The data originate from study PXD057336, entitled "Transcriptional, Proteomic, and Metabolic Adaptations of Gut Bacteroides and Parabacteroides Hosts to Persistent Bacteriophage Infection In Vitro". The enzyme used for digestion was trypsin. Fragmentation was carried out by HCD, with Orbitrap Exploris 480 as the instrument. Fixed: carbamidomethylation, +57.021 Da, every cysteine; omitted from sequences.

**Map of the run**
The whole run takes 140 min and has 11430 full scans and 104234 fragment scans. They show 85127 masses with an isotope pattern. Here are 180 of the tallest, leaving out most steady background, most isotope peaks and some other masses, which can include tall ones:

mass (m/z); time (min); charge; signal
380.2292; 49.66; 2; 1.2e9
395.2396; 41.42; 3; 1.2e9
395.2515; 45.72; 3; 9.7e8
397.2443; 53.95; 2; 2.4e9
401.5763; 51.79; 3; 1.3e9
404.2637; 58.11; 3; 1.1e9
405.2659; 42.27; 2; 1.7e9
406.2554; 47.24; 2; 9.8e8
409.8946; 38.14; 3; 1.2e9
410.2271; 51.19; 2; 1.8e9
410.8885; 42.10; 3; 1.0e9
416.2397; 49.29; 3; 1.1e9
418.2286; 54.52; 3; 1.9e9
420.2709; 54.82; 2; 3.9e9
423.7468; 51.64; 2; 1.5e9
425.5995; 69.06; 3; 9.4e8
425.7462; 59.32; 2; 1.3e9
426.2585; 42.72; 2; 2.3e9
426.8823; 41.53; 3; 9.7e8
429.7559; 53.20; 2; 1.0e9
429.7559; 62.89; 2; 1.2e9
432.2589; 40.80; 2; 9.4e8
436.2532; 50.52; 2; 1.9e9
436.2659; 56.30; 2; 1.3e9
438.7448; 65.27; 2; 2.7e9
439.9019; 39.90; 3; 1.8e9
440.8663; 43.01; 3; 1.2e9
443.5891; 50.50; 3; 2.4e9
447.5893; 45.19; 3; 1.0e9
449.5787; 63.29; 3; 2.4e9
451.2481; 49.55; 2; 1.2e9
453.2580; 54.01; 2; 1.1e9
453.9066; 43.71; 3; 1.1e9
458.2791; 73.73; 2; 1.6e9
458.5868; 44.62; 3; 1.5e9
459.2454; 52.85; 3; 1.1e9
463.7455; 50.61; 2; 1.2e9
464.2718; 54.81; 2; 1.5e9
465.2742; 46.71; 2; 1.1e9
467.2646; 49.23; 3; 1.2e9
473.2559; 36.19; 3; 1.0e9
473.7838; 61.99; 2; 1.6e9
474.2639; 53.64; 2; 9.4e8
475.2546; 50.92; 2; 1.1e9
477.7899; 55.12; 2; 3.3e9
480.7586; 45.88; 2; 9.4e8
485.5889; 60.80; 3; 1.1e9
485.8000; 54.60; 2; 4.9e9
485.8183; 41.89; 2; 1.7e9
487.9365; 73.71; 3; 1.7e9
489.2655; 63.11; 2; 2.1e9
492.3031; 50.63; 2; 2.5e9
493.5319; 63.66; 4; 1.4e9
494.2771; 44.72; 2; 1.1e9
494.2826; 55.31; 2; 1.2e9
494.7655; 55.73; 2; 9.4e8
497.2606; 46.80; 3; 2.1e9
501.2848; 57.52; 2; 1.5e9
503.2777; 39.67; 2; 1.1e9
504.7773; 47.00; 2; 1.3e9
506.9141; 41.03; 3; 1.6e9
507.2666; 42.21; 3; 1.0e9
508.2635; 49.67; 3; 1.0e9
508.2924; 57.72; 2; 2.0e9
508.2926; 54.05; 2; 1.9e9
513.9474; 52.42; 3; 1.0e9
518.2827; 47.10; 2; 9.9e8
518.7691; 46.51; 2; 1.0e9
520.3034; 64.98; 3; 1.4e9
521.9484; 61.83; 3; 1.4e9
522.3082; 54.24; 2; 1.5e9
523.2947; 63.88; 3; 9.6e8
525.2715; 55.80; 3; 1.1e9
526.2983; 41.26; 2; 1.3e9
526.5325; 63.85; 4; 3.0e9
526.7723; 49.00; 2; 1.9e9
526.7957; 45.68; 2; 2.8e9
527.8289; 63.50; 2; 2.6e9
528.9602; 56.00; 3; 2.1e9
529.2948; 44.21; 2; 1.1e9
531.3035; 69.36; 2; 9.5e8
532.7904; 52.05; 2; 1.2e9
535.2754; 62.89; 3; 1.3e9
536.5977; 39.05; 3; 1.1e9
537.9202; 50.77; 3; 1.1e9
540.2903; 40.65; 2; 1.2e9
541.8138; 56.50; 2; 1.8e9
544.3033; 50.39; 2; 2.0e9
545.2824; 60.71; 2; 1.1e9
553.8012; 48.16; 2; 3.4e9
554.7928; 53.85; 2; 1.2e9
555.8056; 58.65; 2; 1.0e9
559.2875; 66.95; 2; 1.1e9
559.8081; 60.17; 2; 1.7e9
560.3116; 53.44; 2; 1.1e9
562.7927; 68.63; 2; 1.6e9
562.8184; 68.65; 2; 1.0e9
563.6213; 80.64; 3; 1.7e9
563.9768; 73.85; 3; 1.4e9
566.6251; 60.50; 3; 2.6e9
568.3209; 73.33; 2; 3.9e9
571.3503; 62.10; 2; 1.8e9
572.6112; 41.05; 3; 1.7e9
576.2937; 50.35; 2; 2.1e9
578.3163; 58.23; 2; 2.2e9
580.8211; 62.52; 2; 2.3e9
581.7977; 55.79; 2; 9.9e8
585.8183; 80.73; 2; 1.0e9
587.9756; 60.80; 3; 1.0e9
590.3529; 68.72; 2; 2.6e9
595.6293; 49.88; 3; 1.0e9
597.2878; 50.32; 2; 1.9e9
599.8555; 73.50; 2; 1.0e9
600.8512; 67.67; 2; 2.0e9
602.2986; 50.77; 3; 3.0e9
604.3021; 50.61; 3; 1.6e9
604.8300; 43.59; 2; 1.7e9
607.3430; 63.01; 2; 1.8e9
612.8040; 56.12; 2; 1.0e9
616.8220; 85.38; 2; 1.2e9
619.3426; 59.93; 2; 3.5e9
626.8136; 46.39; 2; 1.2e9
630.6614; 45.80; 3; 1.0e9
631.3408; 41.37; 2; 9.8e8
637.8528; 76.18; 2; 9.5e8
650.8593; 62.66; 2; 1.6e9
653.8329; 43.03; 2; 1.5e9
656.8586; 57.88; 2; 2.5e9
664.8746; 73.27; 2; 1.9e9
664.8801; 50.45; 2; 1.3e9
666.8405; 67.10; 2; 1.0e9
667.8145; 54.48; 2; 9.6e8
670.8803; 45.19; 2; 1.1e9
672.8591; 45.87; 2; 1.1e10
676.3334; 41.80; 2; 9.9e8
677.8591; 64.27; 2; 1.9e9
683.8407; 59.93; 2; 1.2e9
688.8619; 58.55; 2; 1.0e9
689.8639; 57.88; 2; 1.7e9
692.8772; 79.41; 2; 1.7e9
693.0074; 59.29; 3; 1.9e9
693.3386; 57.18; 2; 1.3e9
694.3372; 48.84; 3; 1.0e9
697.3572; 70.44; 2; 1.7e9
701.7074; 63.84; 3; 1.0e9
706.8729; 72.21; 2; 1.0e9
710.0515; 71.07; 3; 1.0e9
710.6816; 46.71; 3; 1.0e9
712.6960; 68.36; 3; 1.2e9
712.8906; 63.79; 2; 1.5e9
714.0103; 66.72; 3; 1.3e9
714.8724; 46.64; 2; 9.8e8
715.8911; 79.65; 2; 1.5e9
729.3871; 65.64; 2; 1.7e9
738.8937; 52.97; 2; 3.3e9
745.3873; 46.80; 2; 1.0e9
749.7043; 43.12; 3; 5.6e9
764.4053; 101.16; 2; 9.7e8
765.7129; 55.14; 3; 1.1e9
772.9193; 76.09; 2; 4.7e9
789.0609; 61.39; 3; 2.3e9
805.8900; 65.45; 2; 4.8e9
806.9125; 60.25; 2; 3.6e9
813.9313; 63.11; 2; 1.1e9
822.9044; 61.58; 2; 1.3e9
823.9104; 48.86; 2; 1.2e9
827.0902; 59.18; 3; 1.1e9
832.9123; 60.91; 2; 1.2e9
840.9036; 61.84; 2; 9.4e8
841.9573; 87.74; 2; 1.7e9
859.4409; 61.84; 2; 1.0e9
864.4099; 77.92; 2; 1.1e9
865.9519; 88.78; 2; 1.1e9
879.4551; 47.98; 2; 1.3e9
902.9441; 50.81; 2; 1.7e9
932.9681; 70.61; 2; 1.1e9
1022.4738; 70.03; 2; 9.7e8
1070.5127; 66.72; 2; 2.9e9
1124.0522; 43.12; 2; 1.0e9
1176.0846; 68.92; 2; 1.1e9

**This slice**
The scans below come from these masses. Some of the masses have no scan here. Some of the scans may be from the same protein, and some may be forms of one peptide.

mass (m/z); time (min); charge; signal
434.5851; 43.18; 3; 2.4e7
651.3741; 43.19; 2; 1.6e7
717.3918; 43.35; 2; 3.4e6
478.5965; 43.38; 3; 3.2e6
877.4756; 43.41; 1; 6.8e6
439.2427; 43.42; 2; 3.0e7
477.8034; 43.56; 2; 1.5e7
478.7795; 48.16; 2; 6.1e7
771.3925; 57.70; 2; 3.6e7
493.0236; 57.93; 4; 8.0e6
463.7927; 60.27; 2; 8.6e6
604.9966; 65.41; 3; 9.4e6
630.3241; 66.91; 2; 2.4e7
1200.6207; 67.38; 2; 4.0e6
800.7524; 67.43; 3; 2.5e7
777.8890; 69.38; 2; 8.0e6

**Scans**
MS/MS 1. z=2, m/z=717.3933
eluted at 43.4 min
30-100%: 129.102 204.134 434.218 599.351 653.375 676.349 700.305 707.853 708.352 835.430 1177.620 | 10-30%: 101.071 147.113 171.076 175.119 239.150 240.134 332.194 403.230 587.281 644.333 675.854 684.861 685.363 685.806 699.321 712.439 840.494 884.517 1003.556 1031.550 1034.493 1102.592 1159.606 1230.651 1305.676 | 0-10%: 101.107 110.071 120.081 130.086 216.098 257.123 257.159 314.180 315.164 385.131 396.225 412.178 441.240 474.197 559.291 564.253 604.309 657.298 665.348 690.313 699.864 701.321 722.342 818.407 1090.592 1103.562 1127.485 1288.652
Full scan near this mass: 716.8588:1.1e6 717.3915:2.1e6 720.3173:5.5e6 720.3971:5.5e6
Peak assignments: [(147.11, "y1 +K"), (204.13, "y2 +G"), (332.19, "y3 +Q"), (403.23, "y4 +A"), (599.35, "y6 +PV"), (712.44, "y7 +L"), (840.49, "y8 +Q"), (1003.56, "y9 +Y"), (1090.59, "y10 +S"), (1177.62, "y11 +S"), (1305.68, "y12 +Q"), (257.16, "b2 +KQ"), (722.34, "b6"), (835.43, "b7 +L"), (1031.55, "b9 +PV"), (1102.59, "b10 +A"), (1230.65, "b11 +Q"), (644.33, "b12^2 +G"), (129.10, "y1-H2O"), (130.09, "y1-NH3"), (314.18, "y3-H2O"), (315.16, "y3-NH3"), (1159.61, "y11-H2O"), (1288.65, "y12-NH3"), (239.15, "b2-H2O"), (240.13, "b2-NH3"), (818.41, "b7-NH3"), (101.11, "a1"), (257.12, "int(AQG)"), (396.23, "int(PVAQ)"), (101.07, "Imm-Q")]
Peptide call: KQSSYQLPVAQGK
Confidence in the match: near certain
Other possibilities: n/a
Source protein: 6-aminohexanoate-dimer hydrolase (nylB', A0A6N2RH74, Bacteroides intestinalis)

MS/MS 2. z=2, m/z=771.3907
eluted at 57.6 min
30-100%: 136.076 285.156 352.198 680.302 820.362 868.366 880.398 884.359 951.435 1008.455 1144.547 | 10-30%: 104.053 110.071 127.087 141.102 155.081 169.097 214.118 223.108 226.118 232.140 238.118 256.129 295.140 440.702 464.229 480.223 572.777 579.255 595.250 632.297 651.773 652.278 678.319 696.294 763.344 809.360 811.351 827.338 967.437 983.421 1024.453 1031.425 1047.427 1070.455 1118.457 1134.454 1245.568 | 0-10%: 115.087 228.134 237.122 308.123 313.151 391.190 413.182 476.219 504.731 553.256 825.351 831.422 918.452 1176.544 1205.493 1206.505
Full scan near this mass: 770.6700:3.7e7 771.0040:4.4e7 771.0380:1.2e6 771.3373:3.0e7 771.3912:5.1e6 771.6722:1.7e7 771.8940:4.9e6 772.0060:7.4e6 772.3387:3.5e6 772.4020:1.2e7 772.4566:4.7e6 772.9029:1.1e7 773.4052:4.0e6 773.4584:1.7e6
Peak assignments: [(831.42, "y7"), (918.45, "y8 +S"), (1144.55, "y10 +PE"), (572.78, "y10^2"), (214.12, "b2 +VN"), (285.16, "b3 +A")]
Peptide call: VNALPESPTEVTER
Confidence in the match: very likely
Other possibilities: n/a
Source protein: HpaII family restriction endonuclease (DWX27_20740, A0AAQ0RQU2, Bacteroides intestinalis)
Probably co-isolated: TLHPDNMAAGPASYGM[Oxidation]TDTMGR [z=3] - y2 232.14, b3 352.20, y4 464.23, y5 579.26, b6 678.32, y6 680.30, b7 809.36, y7 827.34, b8 880.40, y8 884.36, b9 951.44, b10 1008.46, y9 1047.43, y10 1134.45, b12 1176.54, y11 1205.49

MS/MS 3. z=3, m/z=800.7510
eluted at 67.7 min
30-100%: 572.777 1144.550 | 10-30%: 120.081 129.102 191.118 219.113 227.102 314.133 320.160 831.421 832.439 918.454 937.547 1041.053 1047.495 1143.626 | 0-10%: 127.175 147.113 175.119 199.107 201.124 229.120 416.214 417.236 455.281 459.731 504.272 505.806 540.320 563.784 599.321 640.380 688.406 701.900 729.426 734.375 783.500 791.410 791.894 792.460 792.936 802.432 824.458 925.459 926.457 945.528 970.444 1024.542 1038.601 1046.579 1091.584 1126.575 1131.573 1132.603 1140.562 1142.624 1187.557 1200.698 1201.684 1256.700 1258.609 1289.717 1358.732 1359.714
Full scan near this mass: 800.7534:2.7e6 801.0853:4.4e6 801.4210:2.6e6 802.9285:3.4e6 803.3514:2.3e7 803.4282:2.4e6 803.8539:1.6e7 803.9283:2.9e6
Relative to scan 2, the neutral mass is about 858.46 Da heavier. The peaks in common include scan 2's y7, y8, y10 and y10^2. Moved by the same mass: that scan's b3 to 1143.63 (b11 here).
Peak assignments: [(175.12, "y1 +R"), (734.38, "y6"), (831.42, "y7 +P"), (416.21, "y7^2"), (918.45, "y8 +S"), (459.73, "y8^2"), (1047.50, "y9 +E"), (1144.55, "y10 +P"), (572.78, "y10^2"), (1041.05, "y19^2"), (219.11, "b2 +FA"), (320.16, "b3 +T"), (1143.63, "b11"), (1256.70, "b12 +L"), (599.32, "b6-H2O"), (191.12, "a2"), (199.11, "int(TP)"), (201.12, "int(TV)"), (227.10, "int(PE)"), (229.12, "int(EV)"), (314.13, "int(PES)"), (120.08, "Imm-F")]
Peptide call: FATPTVNKVNALPESPTEVTER
Confidence in the match: very likely
Other possibilities: n/a
Source protein: HpaII family restriction endonuclease (DWX27_20740, A0AAQ0RQU2, Bacteroides intestinalis)

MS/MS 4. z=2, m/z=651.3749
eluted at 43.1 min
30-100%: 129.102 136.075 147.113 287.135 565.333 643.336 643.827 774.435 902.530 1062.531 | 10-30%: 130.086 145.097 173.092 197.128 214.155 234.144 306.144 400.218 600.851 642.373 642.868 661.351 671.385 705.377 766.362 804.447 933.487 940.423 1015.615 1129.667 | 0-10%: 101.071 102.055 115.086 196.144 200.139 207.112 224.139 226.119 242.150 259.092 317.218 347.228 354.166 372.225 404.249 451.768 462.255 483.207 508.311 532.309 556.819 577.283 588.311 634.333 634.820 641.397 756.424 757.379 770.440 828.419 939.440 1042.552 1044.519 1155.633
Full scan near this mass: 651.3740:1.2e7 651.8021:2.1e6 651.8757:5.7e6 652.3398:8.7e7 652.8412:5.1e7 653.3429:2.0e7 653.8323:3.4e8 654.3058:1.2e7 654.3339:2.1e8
Peak assignments: [(147.11, "y1 +K"), (317.22, "y3 +GI"), (404.25, "y4 +S"), (532.31, "y5 +Q"), (661.35, "y6 +E"), (774.44, "y7 +L"), (902.53, "y8 +K"), (451.77, "y8^2"), (1015.62, "y9 +L"), (508.31, "y9^2"), (1129.67, "y10 +N"), (565.33, "y10^2"), (600.85, "y11^2 +A"), (173.09, "b2 +TA"), (287.14, "b3 +N"), (400.22, "b4 +L"), (641.40, "b6 +KL"), (770.44, "b7 +E"), (1042.55, "b10 +QSG"), (1155.63, "b11 +I"), (129.10, "y1-H2O"), (130.09, "y1-NH3"), (643.34, "y6-H2O"), (756.42, "y7-H2O"), (556.82, "y10-NH3^2"), (145.10, "a2"), (372.23, "a4"), (642.37, "p-H2O^2"), (101.07, "Imm-Q"), (102.06, "Imm-E")]
Peptide call: TANLKLEQSGIK
Confidence in the match: near certain
Other possibilities: n/a
Source protein: HpaII family restriction endonuclease (DWX27_20740, A0AAQ0RQU2, Bacteroides intestinalis)
Probably co-isolated: QLEEVKDDLSK [z=2] - y2 234.14, b2 242.15, y3 347.23, y4 462.26, y5 577.28, y6 705.38, y7 804.45, y8 933.49, y9 1062.53

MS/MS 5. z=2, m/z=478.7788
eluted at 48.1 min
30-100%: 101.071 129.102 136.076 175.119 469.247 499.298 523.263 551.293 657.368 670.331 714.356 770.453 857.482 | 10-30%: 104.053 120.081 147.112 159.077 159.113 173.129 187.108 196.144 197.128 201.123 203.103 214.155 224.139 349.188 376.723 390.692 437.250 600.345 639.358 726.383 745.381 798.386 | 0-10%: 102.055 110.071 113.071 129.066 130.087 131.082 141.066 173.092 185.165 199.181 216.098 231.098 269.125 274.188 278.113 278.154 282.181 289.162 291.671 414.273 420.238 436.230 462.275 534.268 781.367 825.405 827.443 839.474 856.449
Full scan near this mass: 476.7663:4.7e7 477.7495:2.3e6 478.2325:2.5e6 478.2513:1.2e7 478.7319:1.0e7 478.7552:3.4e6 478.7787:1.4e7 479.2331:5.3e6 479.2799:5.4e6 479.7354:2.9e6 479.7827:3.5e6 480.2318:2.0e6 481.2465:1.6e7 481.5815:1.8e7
Peak assignments: [(175.12, "y1 +R"), (274.19, "y2 +V"), (499.30, "y4 +PQ"), (600.35, "y5 +T"), (657.37, "y6 +G"), (770.45, "y7 +L"), (857.48, "y8 +S"), (187.11, "b2 +VS"), (291.67, "y5-H2O^2"), (639.36, "y6-H2O"), (376.72, "y7-H2O^2"), (839.47, "y8-H2O"), (420.24, "y8-H2O^2"), (282.18, "b3-H2O"), (159.11, "a2"), (101.07, "Imm-Q")]
Peptide call: VSLGTPQVR
Confidence in the match: near certain
Other possibilities: n/a
Source protein: HpaII family restriction endonuclease (DWX27_20740, A0AAQ0RQU2, Bacteroides intestinalis)

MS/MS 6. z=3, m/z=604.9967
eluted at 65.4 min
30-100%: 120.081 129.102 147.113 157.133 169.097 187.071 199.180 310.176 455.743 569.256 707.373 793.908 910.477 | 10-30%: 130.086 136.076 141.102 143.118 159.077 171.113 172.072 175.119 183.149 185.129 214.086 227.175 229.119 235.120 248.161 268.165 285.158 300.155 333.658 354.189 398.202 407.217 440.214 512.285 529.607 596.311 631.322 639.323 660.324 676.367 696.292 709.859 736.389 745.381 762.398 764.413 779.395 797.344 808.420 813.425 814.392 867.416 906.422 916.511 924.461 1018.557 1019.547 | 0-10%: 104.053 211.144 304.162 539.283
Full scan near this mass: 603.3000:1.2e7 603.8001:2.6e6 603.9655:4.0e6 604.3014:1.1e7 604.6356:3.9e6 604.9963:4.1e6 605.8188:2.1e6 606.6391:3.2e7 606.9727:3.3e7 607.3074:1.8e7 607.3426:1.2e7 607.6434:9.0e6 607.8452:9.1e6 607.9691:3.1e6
Peak assignments: [(147.11, "y1 +K"), (310.18, "y2 +Y"), (707.37, "y6"), (354.19, "y6^2"), (808.42, "y7 +T"), (1018.56, "y9 +PL"), (660.32, "y12^2 +GDE"), (709.86, "y13^2 +V"), (745.38, "y14^2 +A"), (793.91, "y15^2 +P"), (529.61, "y15^3"), (227.18, "b2 +LL"), (129.10, "y1-H2O"), (130.09, "y1-NH3"), (199.18, "a2"), (268.17, "int(PAV)"), (398.20, "int(PGKD)"), (440.21, "int(PAVGD)"), (569.26, "int(PAVGDE)"), (136.08, "Imm-Y")]
Peptide call: LLPAVGDEPLTPGKDYK
Confidence in the match: near certain
Other possibilities: n/a
Source protein: 6-aminohexanoate-dimer hydrolase (nylB', A0A6N2RH74, Bacteroides intestinalis)
Probably co-isolated: DALPHWELTK [z=2] - b2 187.07, y2 248.16, b3 300.16, y5 676.37, y6 813.43, y7 910.48

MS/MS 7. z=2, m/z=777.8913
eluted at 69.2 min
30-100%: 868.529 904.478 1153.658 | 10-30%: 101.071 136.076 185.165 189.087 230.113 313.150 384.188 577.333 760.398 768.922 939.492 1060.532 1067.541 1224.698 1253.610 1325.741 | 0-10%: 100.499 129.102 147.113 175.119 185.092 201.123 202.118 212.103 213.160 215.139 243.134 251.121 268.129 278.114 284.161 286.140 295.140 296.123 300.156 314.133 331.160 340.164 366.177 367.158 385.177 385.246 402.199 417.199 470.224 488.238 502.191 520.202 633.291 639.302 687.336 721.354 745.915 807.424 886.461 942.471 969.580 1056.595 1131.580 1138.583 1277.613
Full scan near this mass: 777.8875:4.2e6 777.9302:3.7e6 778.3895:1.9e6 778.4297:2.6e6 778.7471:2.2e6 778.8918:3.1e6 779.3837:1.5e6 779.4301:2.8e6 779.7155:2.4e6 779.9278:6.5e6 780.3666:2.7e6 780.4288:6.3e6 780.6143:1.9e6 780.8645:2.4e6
Peak assignments: [(147.11, "y1 +K"), (807.42, "y7"), (904.48, "y8 +P"), (1067.54, "y9 +Y"), (1138.58, "y10 +A"), (1253.61, "y11 +D"), (189.09, "b2 +TS"), (417.20, "b4 +ID"), (488.24, "b5 +A"), (129.10, "y1-H2O"), (201.12, "y2-NH3"), (886.46, "y8-H2O"), (284.16, "b3-H2O"), (470.22, "b5-H2O"), (633.29, "b6-H2O"), (300.16, "int(IDA)"), (687.34, "int(PPYSIE)"), (136.08, "Imm-Y")]
Peptide call: TSIDAYPPYSIEAK
Confidence in the match: near certain
Other possibilities: n/a
Source protein: 6-aminohexanoate-dimer hydrolase (nylB', A0A6N2RH74, Bacteroides intestinalis)
Probably co-isolated: QTTAPSTPEILLQR [z=2] - y1 175.12, b2 230.11, b3 331.16, b4 402.20, y7 868.53, y10 1153.66, y11 1224.70, y12 1325.74

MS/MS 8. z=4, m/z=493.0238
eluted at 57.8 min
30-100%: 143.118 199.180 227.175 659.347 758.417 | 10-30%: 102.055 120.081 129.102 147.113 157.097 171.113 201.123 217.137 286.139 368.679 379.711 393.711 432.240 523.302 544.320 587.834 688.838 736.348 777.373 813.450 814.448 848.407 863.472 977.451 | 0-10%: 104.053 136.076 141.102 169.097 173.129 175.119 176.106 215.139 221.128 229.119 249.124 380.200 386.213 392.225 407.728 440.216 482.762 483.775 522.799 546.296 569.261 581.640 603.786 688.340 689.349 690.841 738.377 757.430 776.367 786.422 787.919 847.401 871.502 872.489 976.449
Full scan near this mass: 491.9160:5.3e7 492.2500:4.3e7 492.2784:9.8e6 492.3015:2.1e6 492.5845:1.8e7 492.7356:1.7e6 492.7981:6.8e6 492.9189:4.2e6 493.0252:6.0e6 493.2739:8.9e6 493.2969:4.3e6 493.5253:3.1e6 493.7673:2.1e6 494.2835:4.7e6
Compared with scan 6, the neutral mass is about 156.10 Da heavier. Shared peaks include scan 6's b2. Shifted by that mass, divided by the ion's charge: that scan's y6 to 863.47 (y7 here), y6^2 to 432.24 (y7^2 here), y12^2 to 738.38 (y13^2 here), y13^2 to 787.92 (y14^2 here), y15^3 to 581.64 (y16^3 here).
Peak assignments: [(175.12, "y1 +R"), (863.47, "y7"), (432.24, "y7^2"), (482.76, "y8^2 +T"), (587.83, "y10^2 +PL"), (392.23, "y10^3"), (738.38, "y13^2 +GDE"), (787.92, "y14^2 +V"), (581.64, "y16^3 +PA"), (227.18, "b2 +LL"), (199.18, "a2"), (440.22, "int(PAVGD)"), (102.06, "Imm-E"), (136.08, "Imm-Y")]
Peptide call: LLPAVGDEPLTPGKDYKR
Confidence in the match: very likely
Other possibilities: n/a
Source protein: 6-aminohexanoate-dimer hydrolase (nylB', A0A6N2RH74, Bacteroides intestinalis)

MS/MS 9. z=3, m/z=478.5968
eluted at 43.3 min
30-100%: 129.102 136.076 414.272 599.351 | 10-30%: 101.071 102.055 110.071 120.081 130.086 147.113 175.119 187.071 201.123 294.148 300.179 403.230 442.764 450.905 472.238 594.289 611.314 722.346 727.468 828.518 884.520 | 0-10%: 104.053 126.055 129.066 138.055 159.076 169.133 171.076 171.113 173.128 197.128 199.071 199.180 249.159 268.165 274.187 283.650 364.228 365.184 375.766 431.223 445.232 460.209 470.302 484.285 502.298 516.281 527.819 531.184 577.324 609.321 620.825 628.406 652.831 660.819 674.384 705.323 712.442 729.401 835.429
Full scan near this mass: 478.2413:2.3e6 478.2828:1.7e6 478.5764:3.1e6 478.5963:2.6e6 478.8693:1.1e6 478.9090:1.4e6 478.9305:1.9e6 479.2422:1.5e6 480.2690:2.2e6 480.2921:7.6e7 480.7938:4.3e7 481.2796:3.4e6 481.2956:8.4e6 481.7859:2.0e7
Same neutral mass as scan 1, in a different charge state and at about the same time. The peaks in common include scan 1's b6, b7, y1, y4, y6 and y7.
Peak assignments: [(147.11, "y1 +K"), (403.23, "y4 +AQG"), (502.30, "y5 +V"), (599.35, "y6 +P"), (300.18, "y6^2"), (712.44, "y7 +L"), (431.22, "b4"), (594.29, "b5 +Y"), (722.35, "b6 +Q"), (835.43, "b7 +L"), (516.28, "b9^2 +PV"), (129.10, "y1-H2O"), (130.09, "y1-NH3"), (120.08, "b2-H2O^2"), (705.32, "b6-NH3"), (268.17, "int(PVA)"), (101.07, "Imm-Q"), (136.08, "Imm-Y")]
Peptide call: KQSSYQLPVAQGK
Confidence in the match: near certain
Other possibilities: n/a
Source protein: 6-aminohexanoate-dimer hydrolase (nylB', A0A6N2RH74, Bacteroides intestinalis)
Probably co-isolated: KTVTIPAVK [z=2] - y4 414.27, y6 628.41, y7 727.47, y8 828.52

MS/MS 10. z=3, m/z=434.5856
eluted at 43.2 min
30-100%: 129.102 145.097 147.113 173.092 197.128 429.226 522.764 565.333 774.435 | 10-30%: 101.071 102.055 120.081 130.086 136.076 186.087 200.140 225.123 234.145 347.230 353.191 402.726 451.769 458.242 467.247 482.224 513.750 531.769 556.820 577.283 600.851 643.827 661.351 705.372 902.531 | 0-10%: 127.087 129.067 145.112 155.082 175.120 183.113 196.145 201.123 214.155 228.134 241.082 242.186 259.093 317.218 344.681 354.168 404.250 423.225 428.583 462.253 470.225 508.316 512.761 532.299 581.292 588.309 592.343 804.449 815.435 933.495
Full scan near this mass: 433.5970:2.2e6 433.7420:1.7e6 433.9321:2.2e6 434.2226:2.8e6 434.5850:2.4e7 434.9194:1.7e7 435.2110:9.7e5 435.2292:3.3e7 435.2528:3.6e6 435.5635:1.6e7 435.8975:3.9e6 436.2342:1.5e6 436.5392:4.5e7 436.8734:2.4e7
Same neutral mass as scan 4, at another charge and at about the same time. The peaks in common include scan 4's y4, y6, y7, y8, y8^2, y9^2, y10^2 and y11^2.
Peak assignments: [(147.11, "y1 +K"), (317.22, "y3 +GI"), (404.25, "y4 +S"), (661.35, "y6 +EQ"), (774.44, "y7 +L"), (902.53, "y8 +K"), (451.77, "y8^2"), (508.32, "y9^2 +L"), (565.33, "y10^2 +N"), (600.85, "y11^2 +A"), (173.09, "b2 +TA"), (129.10, "y1-H2O"), (130.09, "y1-NH3"), (242.19, "y2-H2O"), (556.82, "y10-NH3^2"), (592.34, "y11-NH3^2"), (155.08, "b2-H2O"), (145.10, "a2"), (428.58, "p-H2O^3"), (101.07, "Imm-Q"), (102.06, "Imm-E")]
Peptide call: TANLKLEQSGIK
Confidence in the match: near certain
Other possibilities: n/a
Source protein: HpaII family restriction endonuclease (DWX27_20740, A0AAQ0RQU2, Bacteroides intestinalis)
Probably co-isolated: QLEEVKDDLSK [z=3] - y2 234.15, y3 347.23, y4 462.25, y5 577.28, y6 705.37, y7 804.45

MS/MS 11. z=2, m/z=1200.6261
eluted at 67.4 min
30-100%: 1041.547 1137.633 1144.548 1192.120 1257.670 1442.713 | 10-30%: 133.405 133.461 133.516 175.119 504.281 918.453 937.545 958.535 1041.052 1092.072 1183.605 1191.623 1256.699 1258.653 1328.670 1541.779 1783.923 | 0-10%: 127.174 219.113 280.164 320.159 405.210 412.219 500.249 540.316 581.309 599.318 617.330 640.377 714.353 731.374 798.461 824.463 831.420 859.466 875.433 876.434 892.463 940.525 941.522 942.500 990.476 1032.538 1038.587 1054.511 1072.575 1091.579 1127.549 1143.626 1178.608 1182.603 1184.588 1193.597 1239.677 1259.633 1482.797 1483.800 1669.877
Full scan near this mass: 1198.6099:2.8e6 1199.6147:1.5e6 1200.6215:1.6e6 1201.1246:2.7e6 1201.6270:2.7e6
The same neutral mass as scan 3, at another charge and at about the same time. The peaks in common include that scan's b3, b11, b12, y1, y7, y8, y10 and y19^2.
Peak assignments: [(175.12, "y1 +R"), (405.21, "y3 +TE"), (504.28, "y4 +V"), (831.42, "y7 +PTE"), (918.45, "y8 +S"), (1144.55, "y10 +PE"), (1328.67, "y12 +AL"), (1442.71, "y13 +N"), (1541.78, "y14 +V"), (1669.88, "y15 +K"), (1783.92, "y16 +N"), (892.46, "y16^2"), (1041.05, "y19^2 +PTV"), (1091.58, "y20^2 +T"), (219.11, "b2 +FA"), (320.16, "b3 +T"), (617.33, "b6 +PTV"), (731.37, "b7 +N"), (859.47, "b8 +K"), (958.54, "b9 +V"), (1072.58, "b10 +N"), (1143.63, "b11 +A"), (1256.70, "b12 +L"), (1482.80, "b14 +PE"), (1032.54, "y19-NH3^2"), (500.25, "b5-H2O"), (599.32, "b6-H2O"), (714.35, "b7-NH3"), (940.53, "b9-H2O"), (1239.68, "b12-NH3"), (1191.62, "p-H2O^2"), (1192.12, "p-NH3^2"), (412.22, "int(PTVN)"), (540.32, "int(PTVNK)"), (941.52, "b9-H2O isotope"), (1041.55, "y19^2 isotope"), (1092.07, "y20^2 isotope"), (1483.80, "b14 isotope")]
Peptide call: FATPTVNKVNALPESPTEVTER
Confidence in the match: near certain
Other possibilities: n/a
Source protein: HpaII family restriction endonuclease (DWX27_20740, A0AAQ0RQU2, Bacteroides intestinalis)

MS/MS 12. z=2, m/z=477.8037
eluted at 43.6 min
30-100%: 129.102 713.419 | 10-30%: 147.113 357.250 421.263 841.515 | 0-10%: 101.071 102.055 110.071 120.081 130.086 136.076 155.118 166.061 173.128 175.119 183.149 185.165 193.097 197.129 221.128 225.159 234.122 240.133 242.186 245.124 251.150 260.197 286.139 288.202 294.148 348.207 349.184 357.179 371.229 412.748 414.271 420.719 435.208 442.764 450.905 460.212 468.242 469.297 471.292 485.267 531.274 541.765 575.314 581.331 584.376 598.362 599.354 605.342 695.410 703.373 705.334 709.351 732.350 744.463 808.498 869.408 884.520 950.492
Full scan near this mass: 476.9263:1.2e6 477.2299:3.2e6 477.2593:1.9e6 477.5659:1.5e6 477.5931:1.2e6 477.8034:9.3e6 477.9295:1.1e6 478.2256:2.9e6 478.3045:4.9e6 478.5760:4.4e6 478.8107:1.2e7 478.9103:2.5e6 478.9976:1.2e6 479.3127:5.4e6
Peak assignments: [(147.11, "y1 +K"), (260.20, "y2 +L"), (357.25, "y3 +P"), (471.29, "y4 +N"), (584.38, "y5 +I"), (713.42, "y6 +E"), (841.52, "y7 +K"), (421.26, "y7^2"), (242.19, "b2 +IK"), (371.23, "b3 +E"), (598.36, "b5 +IN"), (695.41, "b6 +P"), (348.21, "b6^2"), (808.50, "b7 +L"), (129.10, "y1-H2O"), (130.09, "y1-NH3"), (412.75, "y7-NH3^2"), (225.16, "b2-NH3"), (581.33, "b5-NH3"), (357.18, "int(EIN)"), (102.06, "Imm-E")]
Peptide call: IKEINPLK
Confidence in the match: near certain
Other possibilities: n/a
Source protein: HpaII family restriction endonuclease (DWX27_20740, A0AAQ0RQU2, Bacteroides intestinalis)

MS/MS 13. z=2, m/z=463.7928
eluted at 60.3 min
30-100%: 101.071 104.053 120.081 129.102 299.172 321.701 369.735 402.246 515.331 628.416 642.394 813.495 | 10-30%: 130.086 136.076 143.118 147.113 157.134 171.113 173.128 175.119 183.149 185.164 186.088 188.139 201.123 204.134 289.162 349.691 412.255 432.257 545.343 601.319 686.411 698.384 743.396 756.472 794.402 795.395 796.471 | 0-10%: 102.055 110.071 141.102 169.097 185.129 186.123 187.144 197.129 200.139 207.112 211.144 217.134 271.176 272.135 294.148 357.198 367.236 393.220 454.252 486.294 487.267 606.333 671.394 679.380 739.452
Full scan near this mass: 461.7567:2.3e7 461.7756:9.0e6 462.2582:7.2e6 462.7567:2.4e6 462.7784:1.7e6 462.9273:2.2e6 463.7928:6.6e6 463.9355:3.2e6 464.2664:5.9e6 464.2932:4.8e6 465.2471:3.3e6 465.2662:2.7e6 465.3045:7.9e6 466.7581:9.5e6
Peak assignments: [(175.12, "y1 +R"), (289.16, "y2 +N"), (402.25, "y3 +L"), (515.33, "y4 +L"), (628.42, "y5 +L"), (756.47, "y6 +Q"), (813.50, "y7 +G"), (171.11, "b2 +LG"), (299.17, "b3 +Q"), (412.26, "b4 +L"), (272.14, "y2-NH3"), (739.45, "y6-NH3"), (796.47, "y7-NH3"), (143.12, "a2"), (271.18, "a3"), (186.09, "int(GQ)"), (101.07, "Imm-Q")]
Peptide call: LGQLLLNR
Confidence in the match: near certain
Other possibilities: n/a
Source protein: 6-aminohexanoate-dimer hydrolase (nylB', A0A6N2RH74, Bacteroides intestinalis)

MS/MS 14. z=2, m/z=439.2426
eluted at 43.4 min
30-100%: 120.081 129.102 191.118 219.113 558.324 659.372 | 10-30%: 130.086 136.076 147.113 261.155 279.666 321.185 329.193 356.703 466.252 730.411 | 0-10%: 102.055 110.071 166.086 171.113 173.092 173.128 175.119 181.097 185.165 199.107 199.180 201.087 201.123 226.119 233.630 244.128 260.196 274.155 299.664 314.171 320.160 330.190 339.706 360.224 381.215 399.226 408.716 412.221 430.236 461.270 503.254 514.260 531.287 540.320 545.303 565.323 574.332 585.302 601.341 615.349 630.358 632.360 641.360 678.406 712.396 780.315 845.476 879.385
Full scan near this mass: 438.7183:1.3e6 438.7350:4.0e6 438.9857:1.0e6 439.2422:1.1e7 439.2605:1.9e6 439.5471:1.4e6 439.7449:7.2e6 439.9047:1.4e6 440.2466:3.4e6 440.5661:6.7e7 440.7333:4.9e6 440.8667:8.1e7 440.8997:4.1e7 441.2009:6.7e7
Against scan 3, this peptide measures about 1522.76 Da lighter. Shared peaks include that scan's b2 and b3. Moved by the same mass, divided by the ion's charge: that scan's y19^2 to 279.67 (y5^2 here).
Peak assignments: [(147.11, "y1 +K"), (261.16, "y2 +N"), (360.22, "y3 +V"), (461.27, "y4 +T"), (558.32, "y5 +P"), (279.67, "y5^2"), (659.37, "y6 +T"), (330.19, "y6^2"), (730.41, "y7 +A"), (219.11, "b2 +FA"), (320.16, "b3 +T"), (129.10, "y1-H2O"), (130.09, "y1-NH3"), (244.13, "y2-NH3"), (641.36, "y6-H2O"), (321.19, "y6-H2O^2"), (712.40, "y7-H2O"), (356.70, "y7-H2O^2"), (191.12, "a2"), (430.24, "p-H2O^2"), (171.11, "int(TP-CO)"), (173.09, "int(AT)"), (173.13, "int(TV-CO)"), (181.10, "int(TP-H2O)"), (199.11, "int(TP)"), (201.12, "int(TV)"), (399.23, "int(TPTV)"), (412.22, "int(PTVN)"), (120.08, "Imm-F")]
Peptide call: FATPTVNK
Confidence in the match: near certain
Other possibilities: n/a
Source protein: HpaII family restriction endonuclease (DWX27_20740, A0AAQ0RQU2, Bacteroides intestinalis)

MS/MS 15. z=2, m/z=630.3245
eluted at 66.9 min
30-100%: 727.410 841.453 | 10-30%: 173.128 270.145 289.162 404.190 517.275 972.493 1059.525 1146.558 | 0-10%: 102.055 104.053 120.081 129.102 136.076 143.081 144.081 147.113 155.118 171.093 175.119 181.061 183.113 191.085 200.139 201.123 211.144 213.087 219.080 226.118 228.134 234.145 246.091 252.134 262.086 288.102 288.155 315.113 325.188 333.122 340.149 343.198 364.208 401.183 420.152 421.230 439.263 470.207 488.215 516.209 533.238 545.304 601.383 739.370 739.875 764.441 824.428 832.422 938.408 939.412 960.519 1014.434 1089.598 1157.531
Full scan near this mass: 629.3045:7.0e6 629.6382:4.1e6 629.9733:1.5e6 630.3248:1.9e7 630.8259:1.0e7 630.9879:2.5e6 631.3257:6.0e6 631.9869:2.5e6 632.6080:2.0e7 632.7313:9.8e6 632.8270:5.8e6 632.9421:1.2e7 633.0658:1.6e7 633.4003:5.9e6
Peak assignments: [(175.12, "y1 +R"), (289.16, "y3 +GG"), (404.19, "y4 +D"), (517.28, "y5 +L"), (727.41, "y7 +PL"), (364.21, "y7^2"), (841.45, "y8 +N"), (421.23, "y8^2"), (972.49, "y9 +M"), (1059.53, "y10 +S"), (1146.56, "y11 +S"), (201.12, "b2 +LS"), (288.16, "b3 +S"), (533.24, "b5 +MN"), (824.43, "y8-NH3"), (183.11, "b2-H2O"), (270.15, "b3-H2O"), (401.18, "b4-H2O"), (516.21, "b5-NH3"), (173.13, "a2"), (191.09, "int(SM-CO)"), (211.14, "int(PL)"), (219.08, "int(SM)"), (246.09, "int(MN)"), (315.11, "int(SMN-H2O)"), (325.19, "int(NPL)"), (333.12, "int(SMN)"), (420.15, "int(SSMN)"), (104.05, "Imm-M")]
Peptide call: LSSMNPLLDGGR
Confidence in the match: near certain
Other possibilities: n/a
Source protein: HpaII family restriction endonuclease (DWX27_20740, A0AAQ0RQU2, Bacteroides intestinalis)

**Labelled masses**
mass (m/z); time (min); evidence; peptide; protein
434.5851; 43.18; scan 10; TANLKLEQSGIK; HpaII family restriction endonuclease (A0AAQ0RQU2)
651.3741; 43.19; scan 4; TANLKLEQSGIK; HpaII family restriction endonuclease (A0AAQ0RQU2)
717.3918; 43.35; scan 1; KQSSYQLPVAQGK; nylB'
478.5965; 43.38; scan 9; KQSSYQLPVAQGK; nylB'
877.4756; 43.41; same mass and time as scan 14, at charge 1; FATPTVNK; HpaII family restriction endonuclease (A0AAQ0RQU2)
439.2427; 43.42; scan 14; FATPTVNK; HpaII family restriction endonuclease (A0AAQ0RQU2)
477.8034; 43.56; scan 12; IKEINPLK; HpaII family restriction endonuclease (A0AAQ0RQU2)
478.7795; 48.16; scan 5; VSLGTPQVR; HpaII family restriction endonuclease (A0AAQ0RQU2)
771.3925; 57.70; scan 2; VNALPESPTEVTER; HpaII family restriction endonuclease (A0AAQ0RQU2)
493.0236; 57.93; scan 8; LLPAVGDEPLTPGKDYKR; nylB'
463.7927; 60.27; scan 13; LGQLLLNR; nylB'
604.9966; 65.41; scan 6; LLPAVGDEPLTPGKDYK; nylB'
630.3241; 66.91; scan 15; LSSMNPLLDGGR; HpaII family restriction endonuclease (A0AAQ0RQU2)
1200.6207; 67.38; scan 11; FATPTVNKVNALPESPTEVTER; HpaII family restriction endonuclease (A0AAQ0RQU2)
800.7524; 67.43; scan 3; FATPTVNKVNALPESPTEVTER; HpaII family restriction endonuclease (A0AAQ0RQU2)
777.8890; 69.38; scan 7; TSIDAYPPYSIEAK; nylB'

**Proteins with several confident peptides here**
- Scans 1, 6, 7, 8, 9 and 13: 5 peptides of 6-aminohexanoate-dimer hydrolase (nylB', A0A6N2RH74, Bacteroides intestinalis). These scans cover residues 237-244, 329-346, 350-362 and 421-434 of its 500 residues.
- Scans 2, 3, 4, 5, 10, 11, 12, 14 and 15: 7 peptides of HpaII family restriction endonuclease (DWX27_20740, A0AAQ0RQU2, Bacteroides intestinalis). These scans cover residues 25-33, 159-204 and 262-269 of its 375 residues.